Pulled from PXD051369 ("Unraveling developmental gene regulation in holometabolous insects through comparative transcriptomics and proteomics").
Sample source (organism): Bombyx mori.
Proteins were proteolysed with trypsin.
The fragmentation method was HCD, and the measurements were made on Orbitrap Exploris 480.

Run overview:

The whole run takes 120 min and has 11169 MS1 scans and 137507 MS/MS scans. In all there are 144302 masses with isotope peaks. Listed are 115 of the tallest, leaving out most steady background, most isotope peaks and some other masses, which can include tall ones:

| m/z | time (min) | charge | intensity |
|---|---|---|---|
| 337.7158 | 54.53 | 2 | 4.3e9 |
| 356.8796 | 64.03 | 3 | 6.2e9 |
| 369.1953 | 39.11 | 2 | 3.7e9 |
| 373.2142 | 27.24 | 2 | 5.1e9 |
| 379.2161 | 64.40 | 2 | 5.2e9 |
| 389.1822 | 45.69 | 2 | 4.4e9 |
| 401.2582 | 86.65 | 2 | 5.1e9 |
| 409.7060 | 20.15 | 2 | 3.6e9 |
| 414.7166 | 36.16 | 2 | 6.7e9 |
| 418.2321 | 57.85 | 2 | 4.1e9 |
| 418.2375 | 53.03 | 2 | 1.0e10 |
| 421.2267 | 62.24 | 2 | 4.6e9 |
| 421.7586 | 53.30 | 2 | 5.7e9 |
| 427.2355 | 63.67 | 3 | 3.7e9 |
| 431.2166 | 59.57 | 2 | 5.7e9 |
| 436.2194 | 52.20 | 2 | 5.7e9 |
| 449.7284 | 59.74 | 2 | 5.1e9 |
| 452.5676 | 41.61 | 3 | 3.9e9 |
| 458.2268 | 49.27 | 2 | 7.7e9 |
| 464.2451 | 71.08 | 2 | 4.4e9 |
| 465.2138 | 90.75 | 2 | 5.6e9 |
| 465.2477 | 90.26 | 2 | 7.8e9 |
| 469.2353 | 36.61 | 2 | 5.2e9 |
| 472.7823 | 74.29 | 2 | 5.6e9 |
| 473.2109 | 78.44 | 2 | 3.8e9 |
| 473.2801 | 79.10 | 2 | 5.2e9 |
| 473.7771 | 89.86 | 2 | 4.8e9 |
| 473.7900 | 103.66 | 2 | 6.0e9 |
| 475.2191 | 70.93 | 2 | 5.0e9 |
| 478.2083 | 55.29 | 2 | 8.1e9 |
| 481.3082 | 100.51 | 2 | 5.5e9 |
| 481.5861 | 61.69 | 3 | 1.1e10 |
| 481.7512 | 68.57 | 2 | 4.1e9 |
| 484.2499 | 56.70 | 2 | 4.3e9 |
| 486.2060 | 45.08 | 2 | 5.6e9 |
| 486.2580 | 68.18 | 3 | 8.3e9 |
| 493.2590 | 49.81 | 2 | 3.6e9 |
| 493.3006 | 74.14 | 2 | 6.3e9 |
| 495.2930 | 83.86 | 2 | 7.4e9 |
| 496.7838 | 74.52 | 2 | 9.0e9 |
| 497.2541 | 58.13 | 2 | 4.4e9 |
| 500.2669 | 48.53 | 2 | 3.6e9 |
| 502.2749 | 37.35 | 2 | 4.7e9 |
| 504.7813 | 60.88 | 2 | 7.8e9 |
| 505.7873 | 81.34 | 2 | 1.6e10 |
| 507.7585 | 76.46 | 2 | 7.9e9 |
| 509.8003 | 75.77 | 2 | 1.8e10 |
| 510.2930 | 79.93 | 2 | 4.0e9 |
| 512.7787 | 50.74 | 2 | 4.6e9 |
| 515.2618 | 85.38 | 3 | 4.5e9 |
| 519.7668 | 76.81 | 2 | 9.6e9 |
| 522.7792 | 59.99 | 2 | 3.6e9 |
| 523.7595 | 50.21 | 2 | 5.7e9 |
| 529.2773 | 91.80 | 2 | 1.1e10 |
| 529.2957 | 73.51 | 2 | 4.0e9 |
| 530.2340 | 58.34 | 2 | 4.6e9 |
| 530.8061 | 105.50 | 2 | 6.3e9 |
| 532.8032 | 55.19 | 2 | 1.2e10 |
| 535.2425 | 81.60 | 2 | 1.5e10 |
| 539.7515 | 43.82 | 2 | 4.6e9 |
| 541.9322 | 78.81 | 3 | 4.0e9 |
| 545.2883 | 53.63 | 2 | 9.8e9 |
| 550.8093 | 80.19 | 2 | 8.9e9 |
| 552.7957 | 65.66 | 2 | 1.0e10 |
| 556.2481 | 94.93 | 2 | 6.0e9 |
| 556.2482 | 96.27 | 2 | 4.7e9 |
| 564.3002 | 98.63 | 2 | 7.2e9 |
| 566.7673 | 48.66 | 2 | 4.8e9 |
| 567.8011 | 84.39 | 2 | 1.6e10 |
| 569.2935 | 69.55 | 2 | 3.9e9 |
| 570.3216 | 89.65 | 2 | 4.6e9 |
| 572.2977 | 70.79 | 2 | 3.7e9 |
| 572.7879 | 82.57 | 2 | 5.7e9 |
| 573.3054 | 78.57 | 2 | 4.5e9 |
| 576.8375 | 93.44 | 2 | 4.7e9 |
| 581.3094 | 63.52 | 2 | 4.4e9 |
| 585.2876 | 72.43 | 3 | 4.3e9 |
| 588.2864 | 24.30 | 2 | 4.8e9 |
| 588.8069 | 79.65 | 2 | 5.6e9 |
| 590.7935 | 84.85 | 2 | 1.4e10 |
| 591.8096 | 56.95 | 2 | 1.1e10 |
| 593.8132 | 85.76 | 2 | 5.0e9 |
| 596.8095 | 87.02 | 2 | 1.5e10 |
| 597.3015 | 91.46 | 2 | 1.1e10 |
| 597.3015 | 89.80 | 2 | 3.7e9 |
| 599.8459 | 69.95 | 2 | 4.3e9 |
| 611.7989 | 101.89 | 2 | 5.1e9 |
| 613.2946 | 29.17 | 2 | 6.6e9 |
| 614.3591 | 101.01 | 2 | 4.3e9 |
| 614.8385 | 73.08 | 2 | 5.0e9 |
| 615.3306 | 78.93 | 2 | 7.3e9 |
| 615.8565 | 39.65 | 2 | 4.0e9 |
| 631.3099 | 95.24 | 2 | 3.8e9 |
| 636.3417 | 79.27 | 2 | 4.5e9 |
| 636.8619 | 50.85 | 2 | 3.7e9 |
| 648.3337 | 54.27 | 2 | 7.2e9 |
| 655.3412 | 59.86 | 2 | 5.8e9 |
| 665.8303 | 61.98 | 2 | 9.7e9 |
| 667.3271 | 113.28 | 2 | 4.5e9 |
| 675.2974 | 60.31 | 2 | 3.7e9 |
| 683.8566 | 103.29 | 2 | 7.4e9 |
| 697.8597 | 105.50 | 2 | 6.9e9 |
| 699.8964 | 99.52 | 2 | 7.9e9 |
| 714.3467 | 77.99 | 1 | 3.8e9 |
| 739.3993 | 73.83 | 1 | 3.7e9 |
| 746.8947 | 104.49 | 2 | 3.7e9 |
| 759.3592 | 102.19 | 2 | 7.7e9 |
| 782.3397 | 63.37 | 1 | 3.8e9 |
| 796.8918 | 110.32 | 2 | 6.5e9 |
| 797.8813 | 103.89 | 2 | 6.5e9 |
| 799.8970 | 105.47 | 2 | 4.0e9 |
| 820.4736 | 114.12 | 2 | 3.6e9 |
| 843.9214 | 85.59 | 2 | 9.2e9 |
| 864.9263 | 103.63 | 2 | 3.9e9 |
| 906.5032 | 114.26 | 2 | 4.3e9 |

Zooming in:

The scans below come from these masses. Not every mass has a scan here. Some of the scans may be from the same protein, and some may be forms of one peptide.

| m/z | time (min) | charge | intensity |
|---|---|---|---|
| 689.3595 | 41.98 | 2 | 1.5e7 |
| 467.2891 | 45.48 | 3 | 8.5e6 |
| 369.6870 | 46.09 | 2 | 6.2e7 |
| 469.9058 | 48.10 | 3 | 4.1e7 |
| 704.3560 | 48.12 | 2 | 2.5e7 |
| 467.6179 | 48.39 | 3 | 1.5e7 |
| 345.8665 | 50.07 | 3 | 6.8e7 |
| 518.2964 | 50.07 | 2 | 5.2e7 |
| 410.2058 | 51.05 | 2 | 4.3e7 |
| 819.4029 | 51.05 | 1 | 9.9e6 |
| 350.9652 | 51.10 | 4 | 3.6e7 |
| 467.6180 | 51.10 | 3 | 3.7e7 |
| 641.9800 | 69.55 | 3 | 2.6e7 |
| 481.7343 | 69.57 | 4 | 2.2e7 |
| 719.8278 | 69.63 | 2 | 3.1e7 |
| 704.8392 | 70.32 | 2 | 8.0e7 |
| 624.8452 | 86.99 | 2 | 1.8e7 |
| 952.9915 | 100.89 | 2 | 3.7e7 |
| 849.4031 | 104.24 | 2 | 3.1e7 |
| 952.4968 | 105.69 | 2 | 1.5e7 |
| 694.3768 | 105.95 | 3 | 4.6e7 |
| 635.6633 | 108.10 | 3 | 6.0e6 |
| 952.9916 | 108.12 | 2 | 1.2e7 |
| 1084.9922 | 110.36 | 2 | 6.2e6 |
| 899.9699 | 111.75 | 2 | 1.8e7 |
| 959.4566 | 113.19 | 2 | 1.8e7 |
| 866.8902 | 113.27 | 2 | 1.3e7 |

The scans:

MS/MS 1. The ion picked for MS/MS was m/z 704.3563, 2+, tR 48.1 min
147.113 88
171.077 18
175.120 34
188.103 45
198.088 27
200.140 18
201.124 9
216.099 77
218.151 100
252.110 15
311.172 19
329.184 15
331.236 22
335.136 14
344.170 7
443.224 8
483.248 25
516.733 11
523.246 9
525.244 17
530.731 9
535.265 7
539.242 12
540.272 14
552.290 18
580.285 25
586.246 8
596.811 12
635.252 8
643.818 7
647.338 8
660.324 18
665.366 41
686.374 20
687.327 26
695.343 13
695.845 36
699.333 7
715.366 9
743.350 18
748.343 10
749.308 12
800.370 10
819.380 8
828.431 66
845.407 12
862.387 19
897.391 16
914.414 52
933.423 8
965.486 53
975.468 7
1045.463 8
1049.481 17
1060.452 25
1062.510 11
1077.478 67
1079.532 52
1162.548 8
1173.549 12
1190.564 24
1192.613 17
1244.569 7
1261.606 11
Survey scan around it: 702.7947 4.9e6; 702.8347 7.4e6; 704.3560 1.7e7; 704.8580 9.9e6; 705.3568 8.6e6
Fragment assignments:
ion	m/z
y(1)	147.11
y(2)	218.15
y(3)	331.24
y(6)	665.37
y(7)	828.43
y(8)	965.49
y(8) 2+	483.25
y(9)	1079.53
y(9) 2+	540.27
y(10)	1192.61
y(10) 2+	596.81
y(11) 2+	647.34
b(2)	216.10
b(3)	329.18
b(4)	443.22
b(5)	580.29
b(6)	743.35
b(7)	800.37
b(8)	914.41
b(9)	1077.48
b(9) 2+	539.24
b(10)	1190.56
b(11)	1261.61
y(2)-H2O	200.14
y(2)-NH3	201.12
y(9)-NH3	1062.51
b(2)-H2O	198.09
b(3)-H2O	311.17
b(8)-NH3	897.39
b(9)-NH3	1060.45
b(9)-NH3 2+	530.73
b(11)-NH3	1244.57
a(2)	188.10
a(5)	552.29
a(9)	1049.48
precursor-NH3 2+	695.85
int(NH)	252.11
int(YGN)	335.14
Peptide call: NTLNHYGNYLAK, probability 99%
From: procollagen-lysine 5-dioxygenase (A0A8R2GBG6)

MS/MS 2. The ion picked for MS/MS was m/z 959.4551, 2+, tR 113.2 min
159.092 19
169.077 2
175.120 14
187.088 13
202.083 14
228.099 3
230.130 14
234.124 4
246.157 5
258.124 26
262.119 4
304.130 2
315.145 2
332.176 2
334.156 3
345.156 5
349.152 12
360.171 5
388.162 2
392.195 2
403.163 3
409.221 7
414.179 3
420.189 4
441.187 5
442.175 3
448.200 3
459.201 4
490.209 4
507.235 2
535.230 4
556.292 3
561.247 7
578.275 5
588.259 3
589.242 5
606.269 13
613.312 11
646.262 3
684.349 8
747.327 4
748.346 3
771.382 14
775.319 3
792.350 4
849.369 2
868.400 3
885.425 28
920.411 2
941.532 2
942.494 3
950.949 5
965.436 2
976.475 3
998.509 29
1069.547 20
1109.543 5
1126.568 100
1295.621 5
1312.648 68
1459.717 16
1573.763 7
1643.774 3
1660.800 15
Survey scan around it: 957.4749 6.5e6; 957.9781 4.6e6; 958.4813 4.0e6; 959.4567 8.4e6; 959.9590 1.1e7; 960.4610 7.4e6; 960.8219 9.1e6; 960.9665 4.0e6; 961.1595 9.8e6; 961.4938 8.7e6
Fragment assignments:
ion	m/z
y(1)	175.12
y(2)	246.16
y(3)	409.22
y(4)	556.29
y(5)	613.31
y(6)	684.35
y(7)	771.38
y(8)	885.43
y(9)	998.51
y(10)	1069.55
y(11)	1126.57
y(12)	1312.65
y(13)	1459.72
y(14)	1573.76
y(15)	1660.80
b(2)	258.12
b(3)	345.16
b(4)	459.20
b(5)	606.27
b(6)	792.35
b(7)	849.37
b(8)	920.41
y(3)-NH3	392.20
y(8)-NH3	868.40
y(11)-NH3	1109.54
y(12)-NH3	1295.62
y(15)-NH3	1643.77
b(4)-H2O	441.19
b(4)-NH3	442.18
b(5)-H2O	588.26
b(5)-NH3	589.24
b(6)-NH3	775.32
a(2)	230.13
a(5)	578.28
precursor-NH3 2+	950.95
int(SN)	202.08
int(NF-CO)	234.12
int(NF)	262.12
int(WGA)	315.15
int(FW)	334.16
int(SNF)	349.15
int(WSN)	388.16
int(NFW)	448.20
int(WSNF)	535.23
Imm-W	159.09
Peptide call: AWSNFWGALNSAGFYAR, probability 99%
From: procollagen-lysine 5-dioxygenase (A0A8R2GBG6)

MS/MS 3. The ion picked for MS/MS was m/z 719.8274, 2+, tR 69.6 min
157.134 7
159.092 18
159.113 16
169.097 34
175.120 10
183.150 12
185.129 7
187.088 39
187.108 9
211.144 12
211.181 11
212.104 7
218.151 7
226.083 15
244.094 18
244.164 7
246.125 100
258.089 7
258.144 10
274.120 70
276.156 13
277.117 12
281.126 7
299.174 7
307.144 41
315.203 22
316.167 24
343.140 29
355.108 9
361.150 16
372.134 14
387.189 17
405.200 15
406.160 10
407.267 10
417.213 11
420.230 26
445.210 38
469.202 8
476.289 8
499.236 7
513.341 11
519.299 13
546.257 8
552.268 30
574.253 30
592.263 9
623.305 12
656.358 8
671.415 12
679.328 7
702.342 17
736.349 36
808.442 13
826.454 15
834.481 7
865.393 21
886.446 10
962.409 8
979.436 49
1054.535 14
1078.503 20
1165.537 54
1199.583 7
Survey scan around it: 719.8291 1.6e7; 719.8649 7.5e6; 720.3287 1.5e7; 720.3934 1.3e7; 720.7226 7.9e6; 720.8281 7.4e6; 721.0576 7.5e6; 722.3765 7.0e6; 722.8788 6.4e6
Fragment assignments:
ion	m/z
y(2)	307.14
y(3)	420.23
y(4)	519.30
y(5)	679.33
y(6)	736.35
y(7)	865.39
y(8)	979.44
y(9)	1078.50
y(10)	1165.54
b(2)	274.12
b(3)	361.15
y(8)-NH3	962.41
b(3)-H2O	343.14
a(2)	246.13
int(SV-CO)	159.11
int(SV-H2O)	169.10
int(SV)	187.11
int(NE-H2O)	226.08
int(NE)	244.09
Imm-W	159.09
Peptide call: SWSVNEGC(+57.02)VLC(+57.02)K, probability 99%
From: procollagen-lysine 5-dioxygenase (A0A8R2GBG6)

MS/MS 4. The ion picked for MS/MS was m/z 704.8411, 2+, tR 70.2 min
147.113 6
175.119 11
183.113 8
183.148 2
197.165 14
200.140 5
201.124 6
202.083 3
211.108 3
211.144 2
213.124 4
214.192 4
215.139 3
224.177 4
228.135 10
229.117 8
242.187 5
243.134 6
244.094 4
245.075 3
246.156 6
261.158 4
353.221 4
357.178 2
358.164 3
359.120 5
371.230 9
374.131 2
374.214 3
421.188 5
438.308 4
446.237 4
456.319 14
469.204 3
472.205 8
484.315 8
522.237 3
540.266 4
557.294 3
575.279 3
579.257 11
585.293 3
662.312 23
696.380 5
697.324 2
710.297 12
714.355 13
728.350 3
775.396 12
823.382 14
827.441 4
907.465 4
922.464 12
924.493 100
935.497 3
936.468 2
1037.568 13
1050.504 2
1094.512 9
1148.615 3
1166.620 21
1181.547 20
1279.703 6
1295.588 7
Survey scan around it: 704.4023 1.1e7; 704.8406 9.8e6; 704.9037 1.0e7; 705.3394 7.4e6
Fragment assignments:
ion	m/z
y(1)	175.12
y(2)	246.16
y(4)	446.24
y(5)	575.28
y(6)	662.31
y(7)	775.40
y(8)	922.46
y(10)	1094.51
y(11)	1181.55
y(12)	1295.59
b(2)	228.14
b(2)-NH3	211.11
b(5)-H2O	469.20
a(2)	200.14
int(NSGD)	374.13
Peptide call: INSGDFISEAEAR, probability 99%
From: procollagen-lysine 5-dioxygenase (A0A8R2GBG6)
Probable co-eluting peptide: IDENILMGTC(+57.02)NK, 2+, precursor 704.34. Ions: y(1) 147.11, b(2) 229.12, y(2) 261.16, b(3) 358.16, y(3) 421.19, b(4) 472.21, y(4) 522.24, y(5) 579.26, b(5) 585.29, y(6) 710.30, y(7) 823.38, y(8) 936.47, y(9) 1050.50

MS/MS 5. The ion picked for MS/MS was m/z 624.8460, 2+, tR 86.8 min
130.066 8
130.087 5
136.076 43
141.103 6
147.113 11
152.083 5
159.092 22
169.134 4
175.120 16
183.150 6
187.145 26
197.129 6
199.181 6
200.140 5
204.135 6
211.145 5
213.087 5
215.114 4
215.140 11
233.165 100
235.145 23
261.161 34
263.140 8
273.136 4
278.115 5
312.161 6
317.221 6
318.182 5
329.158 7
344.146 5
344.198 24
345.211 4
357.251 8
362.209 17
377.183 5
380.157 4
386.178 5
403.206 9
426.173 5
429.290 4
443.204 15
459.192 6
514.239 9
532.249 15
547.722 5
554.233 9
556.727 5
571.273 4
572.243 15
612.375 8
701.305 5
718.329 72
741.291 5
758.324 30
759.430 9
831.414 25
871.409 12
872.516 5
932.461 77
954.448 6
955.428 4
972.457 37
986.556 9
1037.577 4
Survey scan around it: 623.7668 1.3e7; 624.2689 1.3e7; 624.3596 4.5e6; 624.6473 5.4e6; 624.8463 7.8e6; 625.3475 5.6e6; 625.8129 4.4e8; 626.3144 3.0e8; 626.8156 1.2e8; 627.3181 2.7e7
Fragment assignments:
ion	m/z
y(1)	147.11
y(2)	204.14
y(3)	317.22
y(7)	759.43
y(8)	872.52
y(9)	986.56
b(2)	263.14
b(3)	377.18
y(1)-NH3	130.09
a(2)	235.15
int(DVE)	344.15
Imm-Y	136.08
Peptide call: VYNIDVEVLGK, probability 99%
From: procollagen-lysine 5-dioxygenase (A0A8R2GBG6)

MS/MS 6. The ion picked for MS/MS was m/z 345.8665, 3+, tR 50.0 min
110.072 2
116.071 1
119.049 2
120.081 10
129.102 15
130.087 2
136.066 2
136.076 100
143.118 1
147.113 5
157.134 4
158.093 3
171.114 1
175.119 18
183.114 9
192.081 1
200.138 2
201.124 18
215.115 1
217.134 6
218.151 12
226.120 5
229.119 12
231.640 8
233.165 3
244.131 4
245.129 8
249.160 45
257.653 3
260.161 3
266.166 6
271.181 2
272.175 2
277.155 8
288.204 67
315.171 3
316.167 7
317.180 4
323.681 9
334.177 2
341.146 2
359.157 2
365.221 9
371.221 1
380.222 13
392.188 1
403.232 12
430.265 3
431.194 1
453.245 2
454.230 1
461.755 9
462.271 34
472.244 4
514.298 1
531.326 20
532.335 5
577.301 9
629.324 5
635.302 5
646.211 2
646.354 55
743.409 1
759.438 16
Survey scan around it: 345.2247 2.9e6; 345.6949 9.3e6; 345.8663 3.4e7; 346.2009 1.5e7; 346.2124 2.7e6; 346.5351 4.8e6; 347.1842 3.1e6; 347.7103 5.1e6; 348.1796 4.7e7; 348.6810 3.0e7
Fragment assignments:
ion	m/z
y(1)	175.12
y(2)	288.20
y(3)	403.23
y(4)	531.33
y(4) 2+	266.17
y(5)	646.35
y(5) 2+	323.68
y(6)	759.44
y(6) 2+	380.22
y(7) 2+	461.76
b(2)	277.16
y(1)-NH3	158.09
y(4)-NH3	514.30
y(4)-NH3 2+	257.65
y(5)-NH3	629.32
y(7)-NH3 2+	453.25
a(2)	249.16
int(LD-CO)	201.12
int(LD)	229.12
int(DK)	244.13
int(DKD)	359.16
int(LDKD)	472.24
Imm-Y	136.08
Peptide call: IYLDKDLR, probability 99%
From: procollagen-lysine 5-dioxygenase (A0A8R2GBG6)

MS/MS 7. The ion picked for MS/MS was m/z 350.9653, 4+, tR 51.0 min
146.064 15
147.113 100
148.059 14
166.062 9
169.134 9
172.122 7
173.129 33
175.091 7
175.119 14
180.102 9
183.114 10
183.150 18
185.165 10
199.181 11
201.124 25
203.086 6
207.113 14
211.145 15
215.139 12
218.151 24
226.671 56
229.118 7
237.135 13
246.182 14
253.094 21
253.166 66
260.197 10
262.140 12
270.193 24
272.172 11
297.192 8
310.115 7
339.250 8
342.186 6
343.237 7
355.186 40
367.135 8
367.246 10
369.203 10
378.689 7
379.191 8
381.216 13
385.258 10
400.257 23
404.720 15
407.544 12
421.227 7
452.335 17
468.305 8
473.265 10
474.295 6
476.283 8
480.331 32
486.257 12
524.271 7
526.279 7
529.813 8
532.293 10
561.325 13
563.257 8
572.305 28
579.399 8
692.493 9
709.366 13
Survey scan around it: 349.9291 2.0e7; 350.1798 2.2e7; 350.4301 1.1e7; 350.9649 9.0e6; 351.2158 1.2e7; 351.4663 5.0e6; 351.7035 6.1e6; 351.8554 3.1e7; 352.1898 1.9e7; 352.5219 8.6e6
Fragment assignments:
ion	m/z
y(1)	147.11
y(2)	246.18
y(3)	343.24
y(3) 2+	172.12
y(4)	400.26
y(6)	572.31
y(7)	709.37
y(7) 2+	355.19
y(8) 2+	404.72
b(2)	270.19
b(3)	367.25
b(4)	480.33
b(10) 2+	529.81
b(2)-NH3	253.17
b(3)-H2O 2+	175.12
a(3)	339.25
a(4)	452.34
int(PL-CO)	183.15
int(PL)	211.15
int(VH)	237.14
int(HGN(+0.98))	310.12
int(HGN(+0.98)G)	367.14
Peptide call: LRPLIVHGN(+0.98)GPVK, probability 95%
From: procollagen-lysine 5-dioxygenase (A0A8R2GBG6)

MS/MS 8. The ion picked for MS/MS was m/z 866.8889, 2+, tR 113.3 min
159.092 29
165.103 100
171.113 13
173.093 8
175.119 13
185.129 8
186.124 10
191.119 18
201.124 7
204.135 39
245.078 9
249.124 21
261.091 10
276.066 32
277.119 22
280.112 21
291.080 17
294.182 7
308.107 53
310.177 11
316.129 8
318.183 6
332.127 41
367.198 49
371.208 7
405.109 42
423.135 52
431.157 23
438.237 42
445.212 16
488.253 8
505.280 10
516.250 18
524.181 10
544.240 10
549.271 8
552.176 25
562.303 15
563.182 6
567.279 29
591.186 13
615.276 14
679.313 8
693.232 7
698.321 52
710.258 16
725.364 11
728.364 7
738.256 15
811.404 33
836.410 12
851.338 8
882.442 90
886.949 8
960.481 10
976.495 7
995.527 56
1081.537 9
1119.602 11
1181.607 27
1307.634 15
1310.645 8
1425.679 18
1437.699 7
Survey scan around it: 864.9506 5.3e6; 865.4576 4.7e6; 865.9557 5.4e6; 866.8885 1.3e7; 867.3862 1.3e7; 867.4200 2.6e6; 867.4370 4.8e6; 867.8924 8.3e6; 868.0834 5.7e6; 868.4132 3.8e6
Fragment assignments:
ion	m/z
y(2)	204.14
y(3)	367.20
y(4)	438.24
y(5)	567.28
y(6)	698.32
y(7)	811.40
y(8)	882.44
y(9)	995.53
y(10)	1181.61
y(11)	1310.65
y(12)	1425.68
b(2)	308.11
b(3)	423.14
b(4)	552.18
b(5)	738.26
b(6)	851.34
y(2)-H2O	186.12
y(5)-H2O	549.27
a(2)	280.11
a(4)	524.18
a(5)	710.26
int(IA)	185.13
int(DE)	245.08
int(ME)	261.09
int(C(+57.02)D)	276.07
int(EW)	316.13
int(MEA)	332.13
int(WIA)	371.21
int(C(+57.02)DE)	405.11
int(DEW)	431.16
int(AIME)	445.21
int(DEWI)	544.24
int(C(+57.02)DEW)	591.19
Imm-W	159.09
Peptide call: FC(+57.02)DEWIAIMEAYGK, probability 99%
From: procollagen-lysine 5-dioxygenase (A0A8R2GBG6)

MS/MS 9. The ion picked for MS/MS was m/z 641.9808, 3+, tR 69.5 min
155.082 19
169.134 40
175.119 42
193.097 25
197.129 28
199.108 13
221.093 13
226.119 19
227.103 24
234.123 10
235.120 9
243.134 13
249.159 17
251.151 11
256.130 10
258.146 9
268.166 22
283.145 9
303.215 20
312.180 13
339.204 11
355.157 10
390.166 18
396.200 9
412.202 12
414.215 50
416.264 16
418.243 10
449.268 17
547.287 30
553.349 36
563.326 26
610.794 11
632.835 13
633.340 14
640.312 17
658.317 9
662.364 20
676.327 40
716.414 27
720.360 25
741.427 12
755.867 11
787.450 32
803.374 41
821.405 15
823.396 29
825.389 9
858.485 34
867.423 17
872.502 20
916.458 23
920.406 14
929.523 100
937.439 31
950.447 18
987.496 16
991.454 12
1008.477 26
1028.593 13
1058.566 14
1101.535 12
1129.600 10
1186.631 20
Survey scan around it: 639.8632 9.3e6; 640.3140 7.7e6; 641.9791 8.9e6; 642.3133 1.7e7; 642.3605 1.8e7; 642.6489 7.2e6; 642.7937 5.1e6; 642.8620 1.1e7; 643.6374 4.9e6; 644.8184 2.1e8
Fragment assignments:
ion	m/z
y(2)	303.22
y(3)	418.24
y(4)	547.29
y(5)	676.33
y(6)	823.40
y(6) 2+	412.20
y(7)	937.44
y(8)	1008.48
y(12) 2+	755.87
b(3)	414.22
b(5)	640.31
b(6)	803.37
b(7)	916.46
b(8)	987.50
b(9)	1101.54
y(5)-H2O	658.32
y(7)-NH3	920.41
y(8)-NH3	991.45
b(3)-H2O	396.20
a(2)	249.16
int(PEY)	390.17
Peptide call: YLHPEYLANFEEDRK, probability 99%
From: procollagen-lysine 5-dioxygenase (A0A8R2GBG6)

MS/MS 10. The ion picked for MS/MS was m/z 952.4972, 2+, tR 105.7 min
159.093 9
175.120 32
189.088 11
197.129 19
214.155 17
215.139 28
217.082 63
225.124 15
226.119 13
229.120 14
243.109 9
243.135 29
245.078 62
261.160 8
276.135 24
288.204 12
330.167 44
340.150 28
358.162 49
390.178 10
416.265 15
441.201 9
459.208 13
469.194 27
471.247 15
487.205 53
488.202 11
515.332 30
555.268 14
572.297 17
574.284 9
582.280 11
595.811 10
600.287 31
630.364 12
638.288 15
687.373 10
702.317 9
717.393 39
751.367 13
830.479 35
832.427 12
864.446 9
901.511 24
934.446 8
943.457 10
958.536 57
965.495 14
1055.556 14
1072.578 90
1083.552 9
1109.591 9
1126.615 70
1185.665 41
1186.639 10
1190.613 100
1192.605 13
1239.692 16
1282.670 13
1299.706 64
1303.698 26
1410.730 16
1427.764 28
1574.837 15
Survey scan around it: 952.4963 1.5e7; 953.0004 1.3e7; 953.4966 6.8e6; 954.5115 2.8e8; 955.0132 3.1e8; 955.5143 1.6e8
Fragment assignments:
ion	m/z
y(1)	175.12
y(2)	288.20
y(3)	416.27
y(4)	515.33
y(5)	630.36
y(6)	717.39
y(7)	830.48
y(8)	901.51
y(9)	958.54
y(10)	1072.58
y(11)	1185.67
y(12)	1299.71
y(13)	1427.76
y(14)	1574.84
b(2)	217.08
b(3)	330.17
b(7)	832.43
y(10)-NH3	1055.56
y(12)-NH3	1282.67
y(13)-NH3	1410.73
b(6)-NH3	702.32
a(2)	189.09
int(EI-CO)	215.14
int(EI-H2O)	225.12
int(QN)	243.11
int(EI)	243.14
int(IF)	261.16
int(FQ)	276.14
int(FQN)	390.18
Peptide call: SEIFQNLNGALSDVQLR, probability 99%
From: procollagen-lysine 5-dioxygenase (A0A8R2GBG6)

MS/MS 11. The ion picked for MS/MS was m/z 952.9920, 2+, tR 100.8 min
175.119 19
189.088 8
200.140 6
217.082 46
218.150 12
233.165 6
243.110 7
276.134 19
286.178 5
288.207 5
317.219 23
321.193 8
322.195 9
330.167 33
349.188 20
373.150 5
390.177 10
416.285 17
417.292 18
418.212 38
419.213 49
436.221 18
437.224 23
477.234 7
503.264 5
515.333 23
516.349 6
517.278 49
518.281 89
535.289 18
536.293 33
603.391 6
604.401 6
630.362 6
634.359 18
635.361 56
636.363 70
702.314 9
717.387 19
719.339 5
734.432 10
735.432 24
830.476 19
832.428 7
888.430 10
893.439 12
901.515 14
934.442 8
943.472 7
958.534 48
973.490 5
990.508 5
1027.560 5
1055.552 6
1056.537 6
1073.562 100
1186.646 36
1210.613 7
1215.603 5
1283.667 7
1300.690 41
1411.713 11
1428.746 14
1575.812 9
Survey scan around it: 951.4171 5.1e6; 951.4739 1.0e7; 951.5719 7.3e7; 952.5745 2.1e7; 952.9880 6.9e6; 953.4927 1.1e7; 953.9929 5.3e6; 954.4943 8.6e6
Relative to scan 10, this peptide measures about 0.99 Da heavier. Shared peaks include scan 10's y(1), y(2), y(4), y(5), y(6), y(7), y(8) and y(9). Shifted by that mass: scan 10's y(10) to 1073.56, y(11) to 1186.65, y(12) to 1300.69, y(13) to 1428.75, y(14) to 1575.81.
Fragment assignments:
ion	m/z
y(1)	175.12
y(2)	288.21
y(4)	515.33
y(5)	630.36
y(6)	717.39
y(7)	830.48
y(8)	901.52
y(9)	958.53
y(10)	1073.56
y(11)	1186.65
y(12)	1300.69
y(13)	1428.75
y(14)	1575.81
b(2)	217.08
b(3)	330.17
b(4)	477.23
b(6)	719.34
b(7)	832.43
y(10)-H2O	1055.55
y(10)-NH3	1056.54
y(12)-NH3	1283.67
y(13)-NH3	1411.71
b(6)-NH3	702.31
a(2)	189.09
int(QN)	243.11
int(FQ)	276.13
int(FQN)	390.18
int(IFQN)	503.26
Peptide call: SEIFQNLN(+0.98)GALSDVQLR, probability 99%
From: procollagen-lysine 5-dioxygenase (A0A8R2GBG6)

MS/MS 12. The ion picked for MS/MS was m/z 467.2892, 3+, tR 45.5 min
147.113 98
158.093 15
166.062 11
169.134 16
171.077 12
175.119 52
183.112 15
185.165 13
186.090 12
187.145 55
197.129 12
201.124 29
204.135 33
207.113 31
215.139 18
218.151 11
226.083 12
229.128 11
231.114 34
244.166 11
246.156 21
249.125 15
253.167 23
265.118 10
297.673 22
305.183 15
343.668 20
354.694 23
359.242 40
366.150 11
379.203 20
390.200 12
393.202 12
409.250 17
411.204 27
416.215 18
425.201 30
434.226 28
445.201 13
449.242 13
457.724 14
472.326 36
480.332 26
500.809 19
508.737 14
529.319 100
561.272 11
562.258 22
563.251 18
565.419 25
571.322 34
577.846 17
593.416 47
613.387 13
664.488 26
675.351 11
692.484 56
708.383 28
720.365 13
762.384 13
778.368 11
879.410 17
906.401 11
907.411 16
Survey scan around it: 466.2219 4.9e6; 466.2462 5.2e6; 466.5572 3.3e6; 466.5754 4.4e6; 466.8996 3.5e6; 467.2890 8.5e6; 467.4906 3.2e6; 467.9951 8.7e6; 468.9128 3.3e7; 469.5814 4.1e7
Relative to scan 7, this peptide measures about 0.99 Da lighter. Shared peaks include that scan's b(4) and y(1). Moved by the same mass, divided by the ion's charge: scan 7's b(10) 2+ to 529.32, y(6) to 571.32, y(7) to 708.38, y(7) 2+ to 354.69.
Fragment assignments:
ion	m/z
y(1)	147.11
y(6)	571.32
y(7)	708.38
y(7) 2+	354.69
b(4)	480.33
b(5)	593.42
b(6)	692.48
b(9) 2+	500.81
b(10) 2+	529.32
b(11) 2+	577.85
b(2)-NH3	253.17
b(3)-H2O 2+	175.12
a(5)	565.42
a(6)	664.49
Peptide call: LRPLIVHGNGPVK, probability 99%
From: procollagen-lysine 5-dioxygenase (A0A8R2GBG6)

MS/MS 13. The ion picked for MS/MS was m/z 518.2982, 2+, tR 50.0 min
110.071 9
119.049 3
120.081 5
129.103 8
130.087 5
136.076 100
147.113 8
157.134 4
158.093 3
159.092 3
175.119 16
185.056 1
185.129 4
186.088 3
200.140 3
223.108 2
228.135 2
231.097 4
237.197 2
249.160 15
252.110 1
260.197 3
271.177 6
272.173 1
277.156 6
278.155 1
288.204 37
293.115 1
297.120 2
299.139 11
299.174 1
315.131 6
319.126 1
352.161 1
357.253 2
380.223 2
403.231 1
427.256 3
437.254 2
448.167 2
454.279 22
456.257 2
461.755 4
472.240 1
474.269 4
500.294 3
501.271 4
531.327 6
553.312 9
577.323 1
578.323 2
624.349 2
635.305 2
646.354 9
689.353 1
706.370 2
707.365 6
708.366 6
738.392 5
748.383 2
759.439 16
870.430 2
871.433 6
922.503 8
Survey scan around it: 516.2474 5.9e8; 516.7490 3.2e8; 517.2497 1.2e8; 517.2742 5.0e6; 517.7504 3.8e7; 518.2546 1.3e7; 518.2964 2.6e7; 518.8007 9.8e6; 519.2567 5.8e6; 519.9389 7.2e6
Same neutral mass as scan 6, at another charge and at about the same time. Shared peaks include scan 6's y(1), y(2), y(3), y(4), y(5), y(6), y(6) 2+ and y(7) 2+.
Fragment assignments:
ion	m/z
y(1)	175.12
y(2)	288.20
y(3)	403.23
y(4)	531.33
y(5)	646.35
y(6)	759.44
y(6) 2+	380.22
y(7)	922.50
y(7) 2+	461.76
b(2)	277.16
b(6)	748.38
y(1)-NH3	158.09
y(2)-NH3	271.18
a(2)	249.16
int(LDKD)	472.24
Imm-Y	136.08
Peptide call: IYLDKDLR, probability 99%
From: procollagen-lysine 5-dioxygenase (A0A8R2GBG6)

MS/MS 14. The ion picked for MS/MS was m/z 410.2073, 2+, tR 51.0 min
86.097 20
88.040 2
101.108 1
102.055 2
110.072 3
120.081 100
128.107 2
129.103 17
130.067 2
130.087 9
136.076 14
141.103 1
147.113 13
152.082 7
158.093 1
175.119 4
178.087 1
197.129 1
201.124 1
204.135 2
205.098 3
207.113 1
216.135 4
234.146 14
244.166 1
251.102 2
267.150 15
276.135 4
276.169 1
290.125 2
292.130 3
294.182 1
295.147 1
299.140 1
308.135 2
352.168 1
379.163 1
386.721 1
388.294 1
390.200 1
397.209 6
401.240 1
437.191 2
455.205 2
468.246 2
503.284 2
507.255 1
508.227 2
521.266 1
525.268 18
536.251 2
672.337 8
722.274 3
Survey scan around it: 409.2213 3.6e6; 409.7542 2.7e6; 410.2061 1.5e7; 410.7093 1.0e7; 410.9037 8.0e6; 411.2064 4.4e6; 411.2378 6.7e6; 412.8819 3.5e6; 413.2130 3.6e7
Fragment assignments:
ion	m/z
y(1)	147.11
y(2)	234.15
y(3)	397.21
y(4)	468.25
y(5)	525.27
y(6)	672.34
b(2)	295.15
b(3)	352.17
y(1)-H2O	129.10
y(1)-NH3	130.09
y(2)-H2O	216.14
y(5)-H2O	507.26
a(2)	267.15
int(FG)	205.10
int(YS)	251.10
int(FGA)	276.14
int(GAY)	292.13
int(GAYS)	379.16
Imm-K	101.11
Imm-F	120.08
Imm-Y	136.08
Peptide call: FFGAYSK, probability 99%
From: procollagen-lysine 5-dioxygenase (A0A8R2GBG6)

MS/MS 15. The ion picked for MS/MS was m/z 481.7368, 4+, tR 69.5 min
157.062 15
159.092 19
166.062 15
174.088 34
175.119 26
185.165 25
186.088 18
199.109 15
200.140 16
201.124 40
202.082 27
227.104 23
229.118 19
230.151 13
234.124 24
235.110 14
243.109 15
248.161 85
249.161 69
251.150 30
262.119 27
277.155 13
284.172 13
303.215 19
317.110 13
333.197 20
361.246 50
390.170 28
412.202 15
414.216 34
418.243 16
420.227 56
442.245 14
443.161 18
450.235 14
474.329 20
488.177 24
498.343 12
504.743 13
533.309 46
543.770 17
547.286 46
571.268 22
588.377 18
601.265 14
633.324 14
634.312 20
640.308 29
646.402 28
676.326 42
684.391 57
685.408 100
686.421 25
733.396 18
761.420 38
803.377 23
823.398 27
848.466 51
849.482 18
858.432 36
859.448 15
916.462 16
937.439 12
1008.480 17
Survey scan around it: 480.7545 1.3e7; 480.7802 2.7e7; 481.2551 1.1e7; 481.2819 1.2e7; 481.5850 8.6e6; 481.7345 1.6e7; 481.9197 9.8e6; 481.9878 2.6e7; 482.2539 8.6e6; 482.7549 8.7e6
The same neutral mass as scan 9, at another charge and at about the same time. Recurring here: that scan's y(2), y(3), y(4), y(5), y(6), y(6) 2+, y(7) and y(8).
Fragment assignments:
ion	m/z
y(2)	303.22
y(3)	418.24
y(4)	547.29
y(5)	676.33
y(6)	823.40
y(6) 2+	412.20
y(7)	937.44
y(8)	1008.48
y(8) 2+	504.74
b(2)	277.16
b(3)	414.22
b(5)	640.31
b(6)	803.38
b(7)	916.46
a(2)	249.16
int(PEY)	390.17
Peptide call: YLHPEYLANFEEDRK, probability 99%
From: procollagen-lysine 5-dioxygenase (A0A8R2GBG6)
Probable co-eluting peptide: NSDLISWK, 2+, precursor 481.75. Ions: b(2) 202.08, b(3) 317.11, y(3) 420.23, y(4) 533.31, y(6) 761.42

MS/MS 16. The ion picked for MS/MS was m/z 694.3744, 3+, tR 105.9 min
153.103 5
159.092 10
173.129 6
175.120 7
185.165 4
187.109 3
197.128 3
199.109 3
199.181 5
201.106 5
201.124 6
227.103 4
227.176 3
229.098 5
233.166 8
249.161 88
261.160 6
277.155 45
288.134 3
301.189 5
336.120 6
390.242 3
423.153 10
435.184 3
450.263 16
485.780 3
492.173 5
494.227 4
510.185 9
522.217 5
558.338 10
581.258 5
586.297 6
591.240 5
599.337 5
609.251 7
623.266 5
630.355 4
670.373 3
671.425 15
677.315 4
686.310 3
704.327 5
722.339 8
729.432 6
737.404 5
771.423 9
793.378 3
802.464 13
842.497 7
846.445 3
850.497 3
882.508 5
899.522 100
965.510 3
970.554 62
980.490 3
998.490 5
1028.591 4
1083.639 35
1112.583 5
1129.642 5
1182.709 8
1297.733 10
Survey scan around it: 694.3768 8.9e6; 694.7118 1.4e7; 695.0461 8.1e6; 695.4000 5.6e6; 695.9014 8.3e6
Fragment assignments:
ion	m/z
y(3)	301.19
y(5)	558.34
y(6)	671.43
y(7)	802.46
y(8)	899.52
y(8) 2+	450.26
y(9)	970.55
y(9) 2+	485.78
y(10)	1083.64
y(11)	1182.71
y(12)	1297.73
y(16) 2+	846.45
b(2)	277.16
b(3)	390.24
b(9)	998.49
y(2)-NH3	187.11
a(2)	249.16
int(LS-CO)	173.13
int(LL-CO)	199.18
int(LS)	201.12
int(LL)	227.18
int(GYD)	336.12
int(SGYD)	423.15
int(PMLTR)	599.34
Peptide call: YLLSSGYDVIAPMLTRPGK, probability 99%
From: procollagen-lysine 5-dioxygenase (A0A8R2GBG6)

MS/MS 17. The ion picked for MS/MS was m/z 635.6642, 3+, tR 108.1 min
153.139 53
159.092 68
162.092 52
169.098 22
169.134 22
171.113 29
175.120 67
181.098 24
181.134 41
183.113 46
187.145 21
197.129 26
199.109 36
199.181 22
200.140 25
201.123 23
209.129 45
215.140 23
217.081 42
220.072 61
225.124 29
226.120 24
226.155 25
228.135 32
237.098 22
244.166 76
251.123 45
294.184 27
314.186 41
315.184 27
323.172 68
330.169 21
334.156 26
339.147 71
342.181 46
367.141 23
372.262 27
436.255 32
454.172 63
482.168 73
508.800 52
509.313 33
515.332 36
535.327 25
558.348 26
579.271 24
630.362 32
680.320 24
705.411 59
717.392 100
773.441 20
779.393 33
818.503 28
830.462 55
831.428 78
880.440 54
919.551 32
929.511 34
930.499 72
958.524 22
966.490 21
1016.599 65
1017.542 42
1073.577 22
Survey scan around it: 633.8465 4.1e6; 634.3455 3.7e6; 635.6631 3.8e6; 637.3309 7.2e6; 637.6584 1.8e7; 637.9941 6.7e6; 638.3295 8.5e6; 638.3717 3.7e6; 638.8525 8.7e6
The same neutral mass as scan 11, in a different charge state, but 7 min later. Shared peaks include scan 11's b(3), y(1), y(4), y(5), y(6), y(7), y(9) and y(10).
Fragment assignments:
ion	m/z
y(1)	175.12
y(4)	515.33
y(5)	630.36
y(6)	717.39
y(7)	830.46
y(9)	958.52
y(10)	1073.58
b(2)	217.08
b(3)	330.17
y(14)-H2O 2+	779.39
Peptide call: SEIFQNLN(+0.98)GALSDVQLR, probability 85%
From: procollagen-lysine 5-dioxygenase (A0A8R2GBG6)

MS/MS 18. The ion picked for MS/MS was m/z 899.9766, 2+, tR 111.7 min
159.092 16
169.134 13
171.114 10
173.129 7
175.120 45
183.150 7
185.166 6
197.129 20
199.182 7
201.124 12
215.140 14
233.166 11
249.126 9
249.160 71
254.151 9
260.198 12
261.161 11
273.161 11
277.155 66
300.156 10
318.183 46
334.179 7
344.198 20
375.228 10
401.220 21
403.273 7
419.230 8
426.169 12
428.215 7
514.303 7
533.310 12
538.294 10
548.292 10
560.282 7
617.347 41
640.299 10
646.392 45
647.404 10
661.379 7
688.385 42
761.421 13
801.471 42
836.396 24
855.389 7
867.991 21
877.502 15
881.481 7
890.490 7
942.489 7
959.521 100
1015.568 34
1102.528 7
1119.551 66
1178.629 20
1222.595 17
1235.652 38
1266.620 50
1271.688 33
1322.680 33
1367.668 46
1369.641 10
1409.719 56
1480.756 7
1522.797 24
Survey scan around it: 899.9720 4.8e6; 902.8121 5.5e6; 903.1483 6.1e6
Relative to scan 16, the neutral mass is about 282.16 Da lighter. Recurring here: scan 16's b(2). Moved by the same mass: that scan's y(8) to 617.35 (y(5) here), y(9) to 688.39 (y(6) here), y(10) to 801.47 (y(7) here), y(12) to 1015.57 (y(9) here).
Fragment assignments:
ion	m/z
y(1)	175.12
y(5)	617.35
y(6)	688.39
y(7)	801.47
y(9)	1015.57
y(10)	1178.63
y(11)	1235.65
y(12)	1322.68
y(13)	1409.72
y(14)	1522.80
b(2)	277.16
a(2)	249.16
Peptide call: YLLSSGYDVIAPMLTR, probability 99%
From: procollagen-lysine 5-dioxygenase (A0A8R2GBG6)

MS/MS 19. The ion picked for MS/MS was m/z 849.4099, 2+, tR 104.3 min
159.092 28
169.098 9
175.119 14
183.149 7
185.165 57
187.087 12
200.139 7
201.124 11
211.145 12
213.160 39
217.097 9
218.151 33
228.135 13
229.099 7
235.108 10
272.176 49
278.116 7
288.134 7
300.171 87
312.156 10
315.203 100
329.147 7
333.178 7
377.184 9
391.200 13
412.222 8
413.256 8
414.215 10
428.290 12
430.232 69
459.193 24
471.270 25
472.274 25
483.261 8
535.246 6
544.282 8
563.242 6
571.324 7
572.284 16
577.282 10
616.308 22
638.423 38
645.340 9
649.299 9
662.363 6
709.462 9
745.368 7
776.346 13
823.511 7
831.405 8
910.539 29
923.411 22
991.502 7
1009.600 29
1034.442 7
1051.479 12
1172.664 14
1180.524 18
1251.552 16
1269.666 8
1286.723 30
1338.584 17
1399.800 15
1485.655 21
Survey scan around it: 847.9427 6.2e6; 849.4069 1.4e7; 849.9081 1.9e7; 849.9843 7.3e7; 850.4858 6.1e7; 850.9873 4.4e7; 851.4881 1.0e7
Fragment assignments:
ion	m/z
y(2)	218.15
y(3)	333.18
y(4)	430.23
y(5)	616.31
y(6)	776.35
y(7)	923.41
y(8)	1051.48
y(9)	1180.52
y(10)	1251.55
y(11)	1338.58
y(12)	1485.66
b(2)	213.16
y(2)-H2O	200.14
y(2)-NH3	201.12
y(4)-H2O	412.22
y(8)-NH3	1034.44
a(2)	185.17
int(AEQ)	329.15
Imm-W	159.09
Peptide call: VLFSAEQFC(+57.02)WPDAK, probability 90%
From: procollagen-lysine 5-dioxygenase (A0A8R2GBG6)
Probable co-eluting peptide: IWINYVSNAPIIPAK, 2+, precursor 849.98. Ions: b(2) 300.17, y(3) 315.20, b(3) 413.26, y(4) 428.29, y(6) 638.42, y(7) 709.46, y(8) 823.51, y(9) 910.54, y(12) 1286.72, y(13) 1399.80

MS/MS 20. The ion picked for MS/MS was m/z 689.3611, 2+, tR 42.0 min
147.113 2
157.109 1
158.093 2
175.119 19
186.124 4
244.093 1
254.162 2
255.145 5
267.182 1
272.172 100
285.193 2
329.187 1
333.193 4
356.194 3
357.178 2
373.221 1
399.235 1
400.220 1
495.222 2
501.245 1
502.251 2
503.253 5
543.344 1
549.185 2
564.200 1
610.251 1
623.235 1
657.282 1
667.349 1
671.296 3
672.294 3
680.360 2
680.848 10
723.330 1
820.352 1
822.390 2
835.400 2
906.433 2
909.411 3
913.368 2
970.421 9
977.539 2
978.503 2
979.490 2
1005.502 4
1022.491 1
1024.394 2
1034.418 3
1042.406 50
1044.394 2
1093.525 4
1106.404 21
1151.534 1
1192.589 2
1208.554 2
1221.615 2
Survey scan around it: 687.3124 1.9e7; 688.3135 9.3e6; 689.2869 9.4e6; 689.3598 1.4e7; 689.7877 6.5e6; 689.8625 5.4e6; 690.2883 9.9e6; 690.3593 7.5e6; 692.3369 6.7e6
Fragment assignments:
ion	m/z
y(1)	175.12
y(3)	373.22
y(9)	979.49
y(11)	1221.62
b(3)	399.24
b(7)	835.40
b(8)	906.43
b(9)	1005.50
b(9) 2+	503.25
y(1)-H2O	157.11
y(1)-NH3	158.09
y(3)-NH3	356.19
precursor-H2O 2+	680.36
precursor-NH3 2+	680.85
Peptide call: RLESGYEAVPTR, probability 85%; alternatively RLESGYEAVTPR, probability 10%
The peaks leave doubt about the order of one residue pair.
From: procollagen-lysine 5-dioxygenase (A0A8R2GBG6)

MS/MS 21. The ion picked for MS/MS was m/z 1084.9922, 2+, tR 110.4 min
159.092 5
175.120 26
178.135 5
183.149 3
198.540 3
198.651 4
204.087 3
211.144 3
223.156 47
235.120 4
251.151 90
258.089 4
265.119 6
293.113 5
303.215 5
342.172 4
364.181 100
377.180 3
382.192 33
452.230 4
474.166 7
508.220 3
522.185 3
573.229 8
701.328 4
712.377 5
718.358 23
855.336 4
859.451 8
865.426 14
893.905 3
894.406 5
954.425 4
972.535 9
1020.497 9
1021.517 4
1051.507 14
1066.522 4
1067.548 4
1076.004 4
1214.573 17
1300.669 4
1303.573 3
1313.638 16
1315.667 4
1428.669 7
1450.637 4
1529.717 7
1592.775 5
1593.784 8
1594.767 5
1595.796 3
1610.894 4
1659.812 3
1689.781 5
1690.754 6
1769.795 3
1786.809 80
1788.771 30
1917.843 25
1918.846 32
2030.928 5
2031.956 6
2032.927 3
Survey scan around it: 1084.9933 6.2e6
Fragment assignments:
ion	m/z
y(1)	175.12
y(3)	377.18
y(4)	508.22
y(6)	718.36
y(7)	865.43
y(8)	1051.51
y(9)	1214.57
y(10)	1313.64
y(11)	1428.67
y(12)	1529.72
y(14)	1786.81
y(14) 2+	893.91
y(15)	1917.84
y(16)	2030.93
b(2)	251.15
b(3)	382.19
b(8)	954.43
b(10)	1303.57
b(11)	1450.64
y(6)-NH3	701.33
b(3)-H2O	364.18
a(2)	223.16
int(PL-CO)	183.15
int(PL)	211.14
int(PC(+57.02)TD)	474.17
Imm-W	159.09
y(14) 2+ isotope	894.41
y(15) isotope	1918.85
Peptide call: HLMPC(+57.02)TDVYWFPLMSDR with an M+1 precursor, probability 99%
From: procollagen-lysine 5-dioxygenase (A0A8R2GBG6)

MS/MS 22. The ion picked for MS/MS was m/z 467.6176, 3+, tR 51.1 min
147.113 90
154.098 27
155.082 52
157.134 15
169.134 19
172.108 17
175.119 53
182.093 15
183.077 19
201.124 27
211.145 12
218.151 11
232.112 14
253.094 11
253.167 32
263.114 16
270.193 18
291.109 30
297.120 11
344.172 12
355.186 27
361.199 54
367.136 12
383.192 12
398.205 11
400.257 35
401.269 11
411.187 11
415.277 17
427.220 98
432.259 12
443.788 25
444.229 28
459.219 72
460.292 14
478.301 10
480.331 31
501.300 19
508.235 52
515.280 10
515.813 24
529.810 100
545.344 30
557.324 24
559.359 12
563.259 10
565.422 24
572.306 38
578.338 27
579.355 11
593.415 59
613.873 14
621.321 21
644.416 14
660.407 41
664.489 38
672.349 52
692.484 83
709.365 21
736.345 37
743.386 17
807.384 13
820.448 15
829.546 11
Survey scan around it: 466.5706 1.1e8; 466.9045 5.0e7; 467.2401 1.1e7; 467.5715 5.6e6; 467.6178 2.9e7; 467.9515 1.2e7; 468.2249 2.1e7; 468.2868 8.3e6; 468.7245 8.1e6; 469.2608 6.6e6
The same neutral mass as scan 7, at another charge and at about the same time. The peaks in common include scan 7's b(2), b(4), b(10) 2+, y(1), y(4), y(6), y(7) and y(7) 2+.
Fragment assignments:
ion	m/z
y(1)	147.11
y(4)	400.26
y(5)	515.28
y(6)	572.31
y(7)	709.37
y(7) 2+	355.19
b(2)	270.19
b(4)	480.33
b(5)	593.42
b(6)	692.48
b(7)	829.55
b(7) 2+	415.28
b(8) 2+	443.79
b(9) 2+	501.30
b(10) 2+	529.81
b(11) 2+	578.34
b(2)-NH3	253.17
b(3)-H2O 2+	175.12
a(5)	565.42
a(6)	664.49
int(HGN(+0.98)G)	367.14
Peptide call: LRPLIVHGN(+0.98)GPVK, probability 99%
From: procollagen-lysine 5-dioxygenase (A0A8R2GBG6)

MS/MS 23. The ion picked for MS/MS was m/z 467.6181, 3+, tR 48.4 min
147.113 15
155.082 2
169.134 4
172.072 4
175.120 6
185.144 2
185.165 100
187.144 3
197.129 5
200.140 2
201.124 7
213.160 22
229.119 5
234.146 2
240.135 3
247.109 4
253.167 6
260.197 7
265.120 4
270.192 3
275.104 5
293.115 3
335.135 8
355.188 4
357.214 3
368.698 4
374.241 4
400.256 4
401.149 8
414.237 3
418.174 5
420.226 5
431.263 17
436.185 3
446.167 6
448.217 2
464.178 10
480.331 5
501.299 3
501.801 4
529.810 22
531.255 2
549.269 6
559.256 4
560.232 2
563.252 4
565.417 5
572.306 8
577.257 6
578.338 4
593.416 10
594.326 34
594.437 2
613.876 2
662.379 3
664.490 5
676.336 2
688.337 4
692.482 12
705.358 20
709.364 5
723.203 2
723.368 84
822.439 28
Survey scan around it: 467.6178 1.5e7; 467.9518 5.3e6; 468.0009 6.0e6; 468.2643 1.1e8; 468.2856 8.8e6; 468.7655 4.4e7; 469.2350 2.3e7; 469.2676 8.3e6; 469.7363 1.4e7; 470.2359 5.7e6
The same neutral mass as scan 7, at another charge, but 3 min earlier. The peaks in common include scan 7's b(2), b(4), b(10) 2+, y(1), y(4), y(6), y(7) and y(7) 2+.
Fragment assignments:
ion	m/z
y(1)	147.11
y(4)	400.26
y(6)	572.31
y(7)	709.36
y(7) 2+	355.19
b(2)	270.19
b(4)	480.33
b(5)	593.42
b(6)	692.48
b(9) 2+	501.30
b(10) 2+	529.81
b(11) 2+	578.34
b(2)-NH3	253.17
b(3)-H2O 2+	175.12
a(5)	565.42
a(6)	664.49
Peptide call: LRPLIVHGN(+0.98)GPVK, probability 95%
From: procollagen-lysine 5-dioxygenase (A0A8R2GBG6)

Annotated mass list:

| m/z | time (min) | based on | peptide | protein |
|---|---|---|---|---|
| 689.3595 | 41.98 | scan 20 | RLESGYEAVPTR | procollagen-lysine 5-dioxygenase (A0A8R2GBG6) |
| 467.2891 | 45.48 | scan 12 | LRPLIVHGNGPVK | procollagen-lysine 5-dioxygenase (A0A8R2GBG6) |
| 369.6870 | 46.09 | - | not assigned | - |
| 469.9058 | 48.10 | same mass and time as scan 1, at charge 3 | NTLNHYGNYLAK | procollagen-lysine 5-dioxygenase (A0A8R2GBG6) |
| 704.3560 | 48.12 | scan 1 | NTLNHYGNYLAK | procollagen-lysine 5-dioxygenase (A0A8R2GBG6) |
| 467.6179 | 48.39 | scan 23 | LRPLIVHGN(+0.98)GPVK | procollagen-lysine 5-dioxygenase (A0A8R2GBG6) |
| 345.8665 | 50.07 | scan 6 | IYLDKDLR | procollagen-lysine 5-dioxygenase (A0A8R2GBG6) |
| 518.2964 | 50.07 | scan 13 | IYLDKDLR | procollagen-lysine 5-dioxygenase (A0A8R2GBG6) |
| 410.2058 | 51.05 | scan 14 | FFGAYSK | procollagen-lysine 5-dioxygenase (A0A8R2GBG6) |
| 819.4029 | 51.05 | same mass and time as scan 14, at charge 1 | FFGAYSK | procollagen-lysine 5-dioxygenase (A0A8R2GBG6) |
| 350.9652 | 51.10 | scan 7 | LRPLIVHGN(+0.98)GPVK | procollagen-lysine 5-dioxygenase (A0A8R2GBG6) |
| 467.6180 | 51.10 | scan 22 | LRPLIVHGN(+0.98)GPVK | procollagen-lysine 5-dioxygenase (A0A8R2GBG6) |
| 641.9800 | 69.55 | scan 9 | YLHPEYLANFEEDRK | procollagen-lysine 5-dioxygenase (A0A8R2GBG6) |
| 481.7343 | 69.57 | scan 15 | YLHPEYLANFEEDRK | procollagen-lysine 5-dioxygenase (A0A8R2GBG6) |
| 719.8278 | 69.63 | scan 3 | SWSVNEGC(+57.02)VLC(+57.02)K | procollagen-lysine 5-dioxygenase (A0A8R2GBG6) |
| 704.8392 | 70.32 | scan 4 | INSGDFISEAEAR | procollagen-lysine 5-dioxygenase (A0A8R2GBG6) |
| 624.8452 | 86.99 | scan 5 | VYNIDVEVLGK | procollagen-lysine 5-dioxygenase (A0A8R2GBG6) |
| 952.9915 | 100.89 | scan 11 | SEIFQNLN(+0.98)GALSDVQLR | procollagen-lysine 5-dioxygenase (A0A8R2GBG6) |
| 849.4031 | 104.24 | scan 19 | VLFSAEQFC(+57.02)WPDAK | procollagen-lysine 5-dioxygenase (A0A8R2GBG6) |
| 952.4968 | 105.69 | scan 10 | SEIFQNLNGALSDVQLR | procollagen-lysine 5-dioxygenase (A0A8R2GBG6) |
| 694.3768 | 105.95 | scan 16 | YLLSSGYDVIAPMLTRPGK | procollagen-lysine 5-dioxygenase (A0A8R2GBG6) |
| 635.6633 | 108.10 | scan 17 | SEIFQNLN(+0.98)GALSDVQLR | procollagen-lysine 5-dioxygenase (A0A8R2GBG6) |
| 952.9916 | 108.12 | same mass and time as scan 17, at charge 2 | SEIFQNLN(+0.98)GALSDVQLR | procollagen-lysine 5-dioxygenase (A0A8R2GBG6) |
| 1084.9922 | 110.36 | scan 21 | HLMPC(+57.02)TDVYWFPLMSDR with an M+1 precursor | procollagen-lysine 5-dioxygenase (A0A8R2GBG6) |
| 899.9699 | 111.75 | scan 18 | YLLSSGYDVIAPMLTR | procollagen-lysine 5-dioxygenase (A0A8R2GBG6) |
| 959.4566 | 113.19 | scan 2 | AWSNFWGALNSAGFYAR | procollagen-lysine 5-dioxygenase (A0A8R2GBG6) |
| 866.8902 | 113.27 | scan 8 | FC(+57.02)DEWIAIMEAYGK | procollagen-lysine 5-dioxygenase (A0A8R2GBG6) |

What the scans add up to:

- Scans 1, 2, 3, 4, 5, 6, 7, 8, 9, 10, 11, 12, 13, 14, 15, 16, 17, 18, 19, 20, 21, 22 and 23: 16 peptides of procollagen-lysine 5-dioxygenase (A0A8R2GBG6). These scans cover residues 76-86, 153-166, 215-222, 233-249, 266-302, 364-370, 378-390, 421-456, 560-605 and 615-626 of its 755 residues.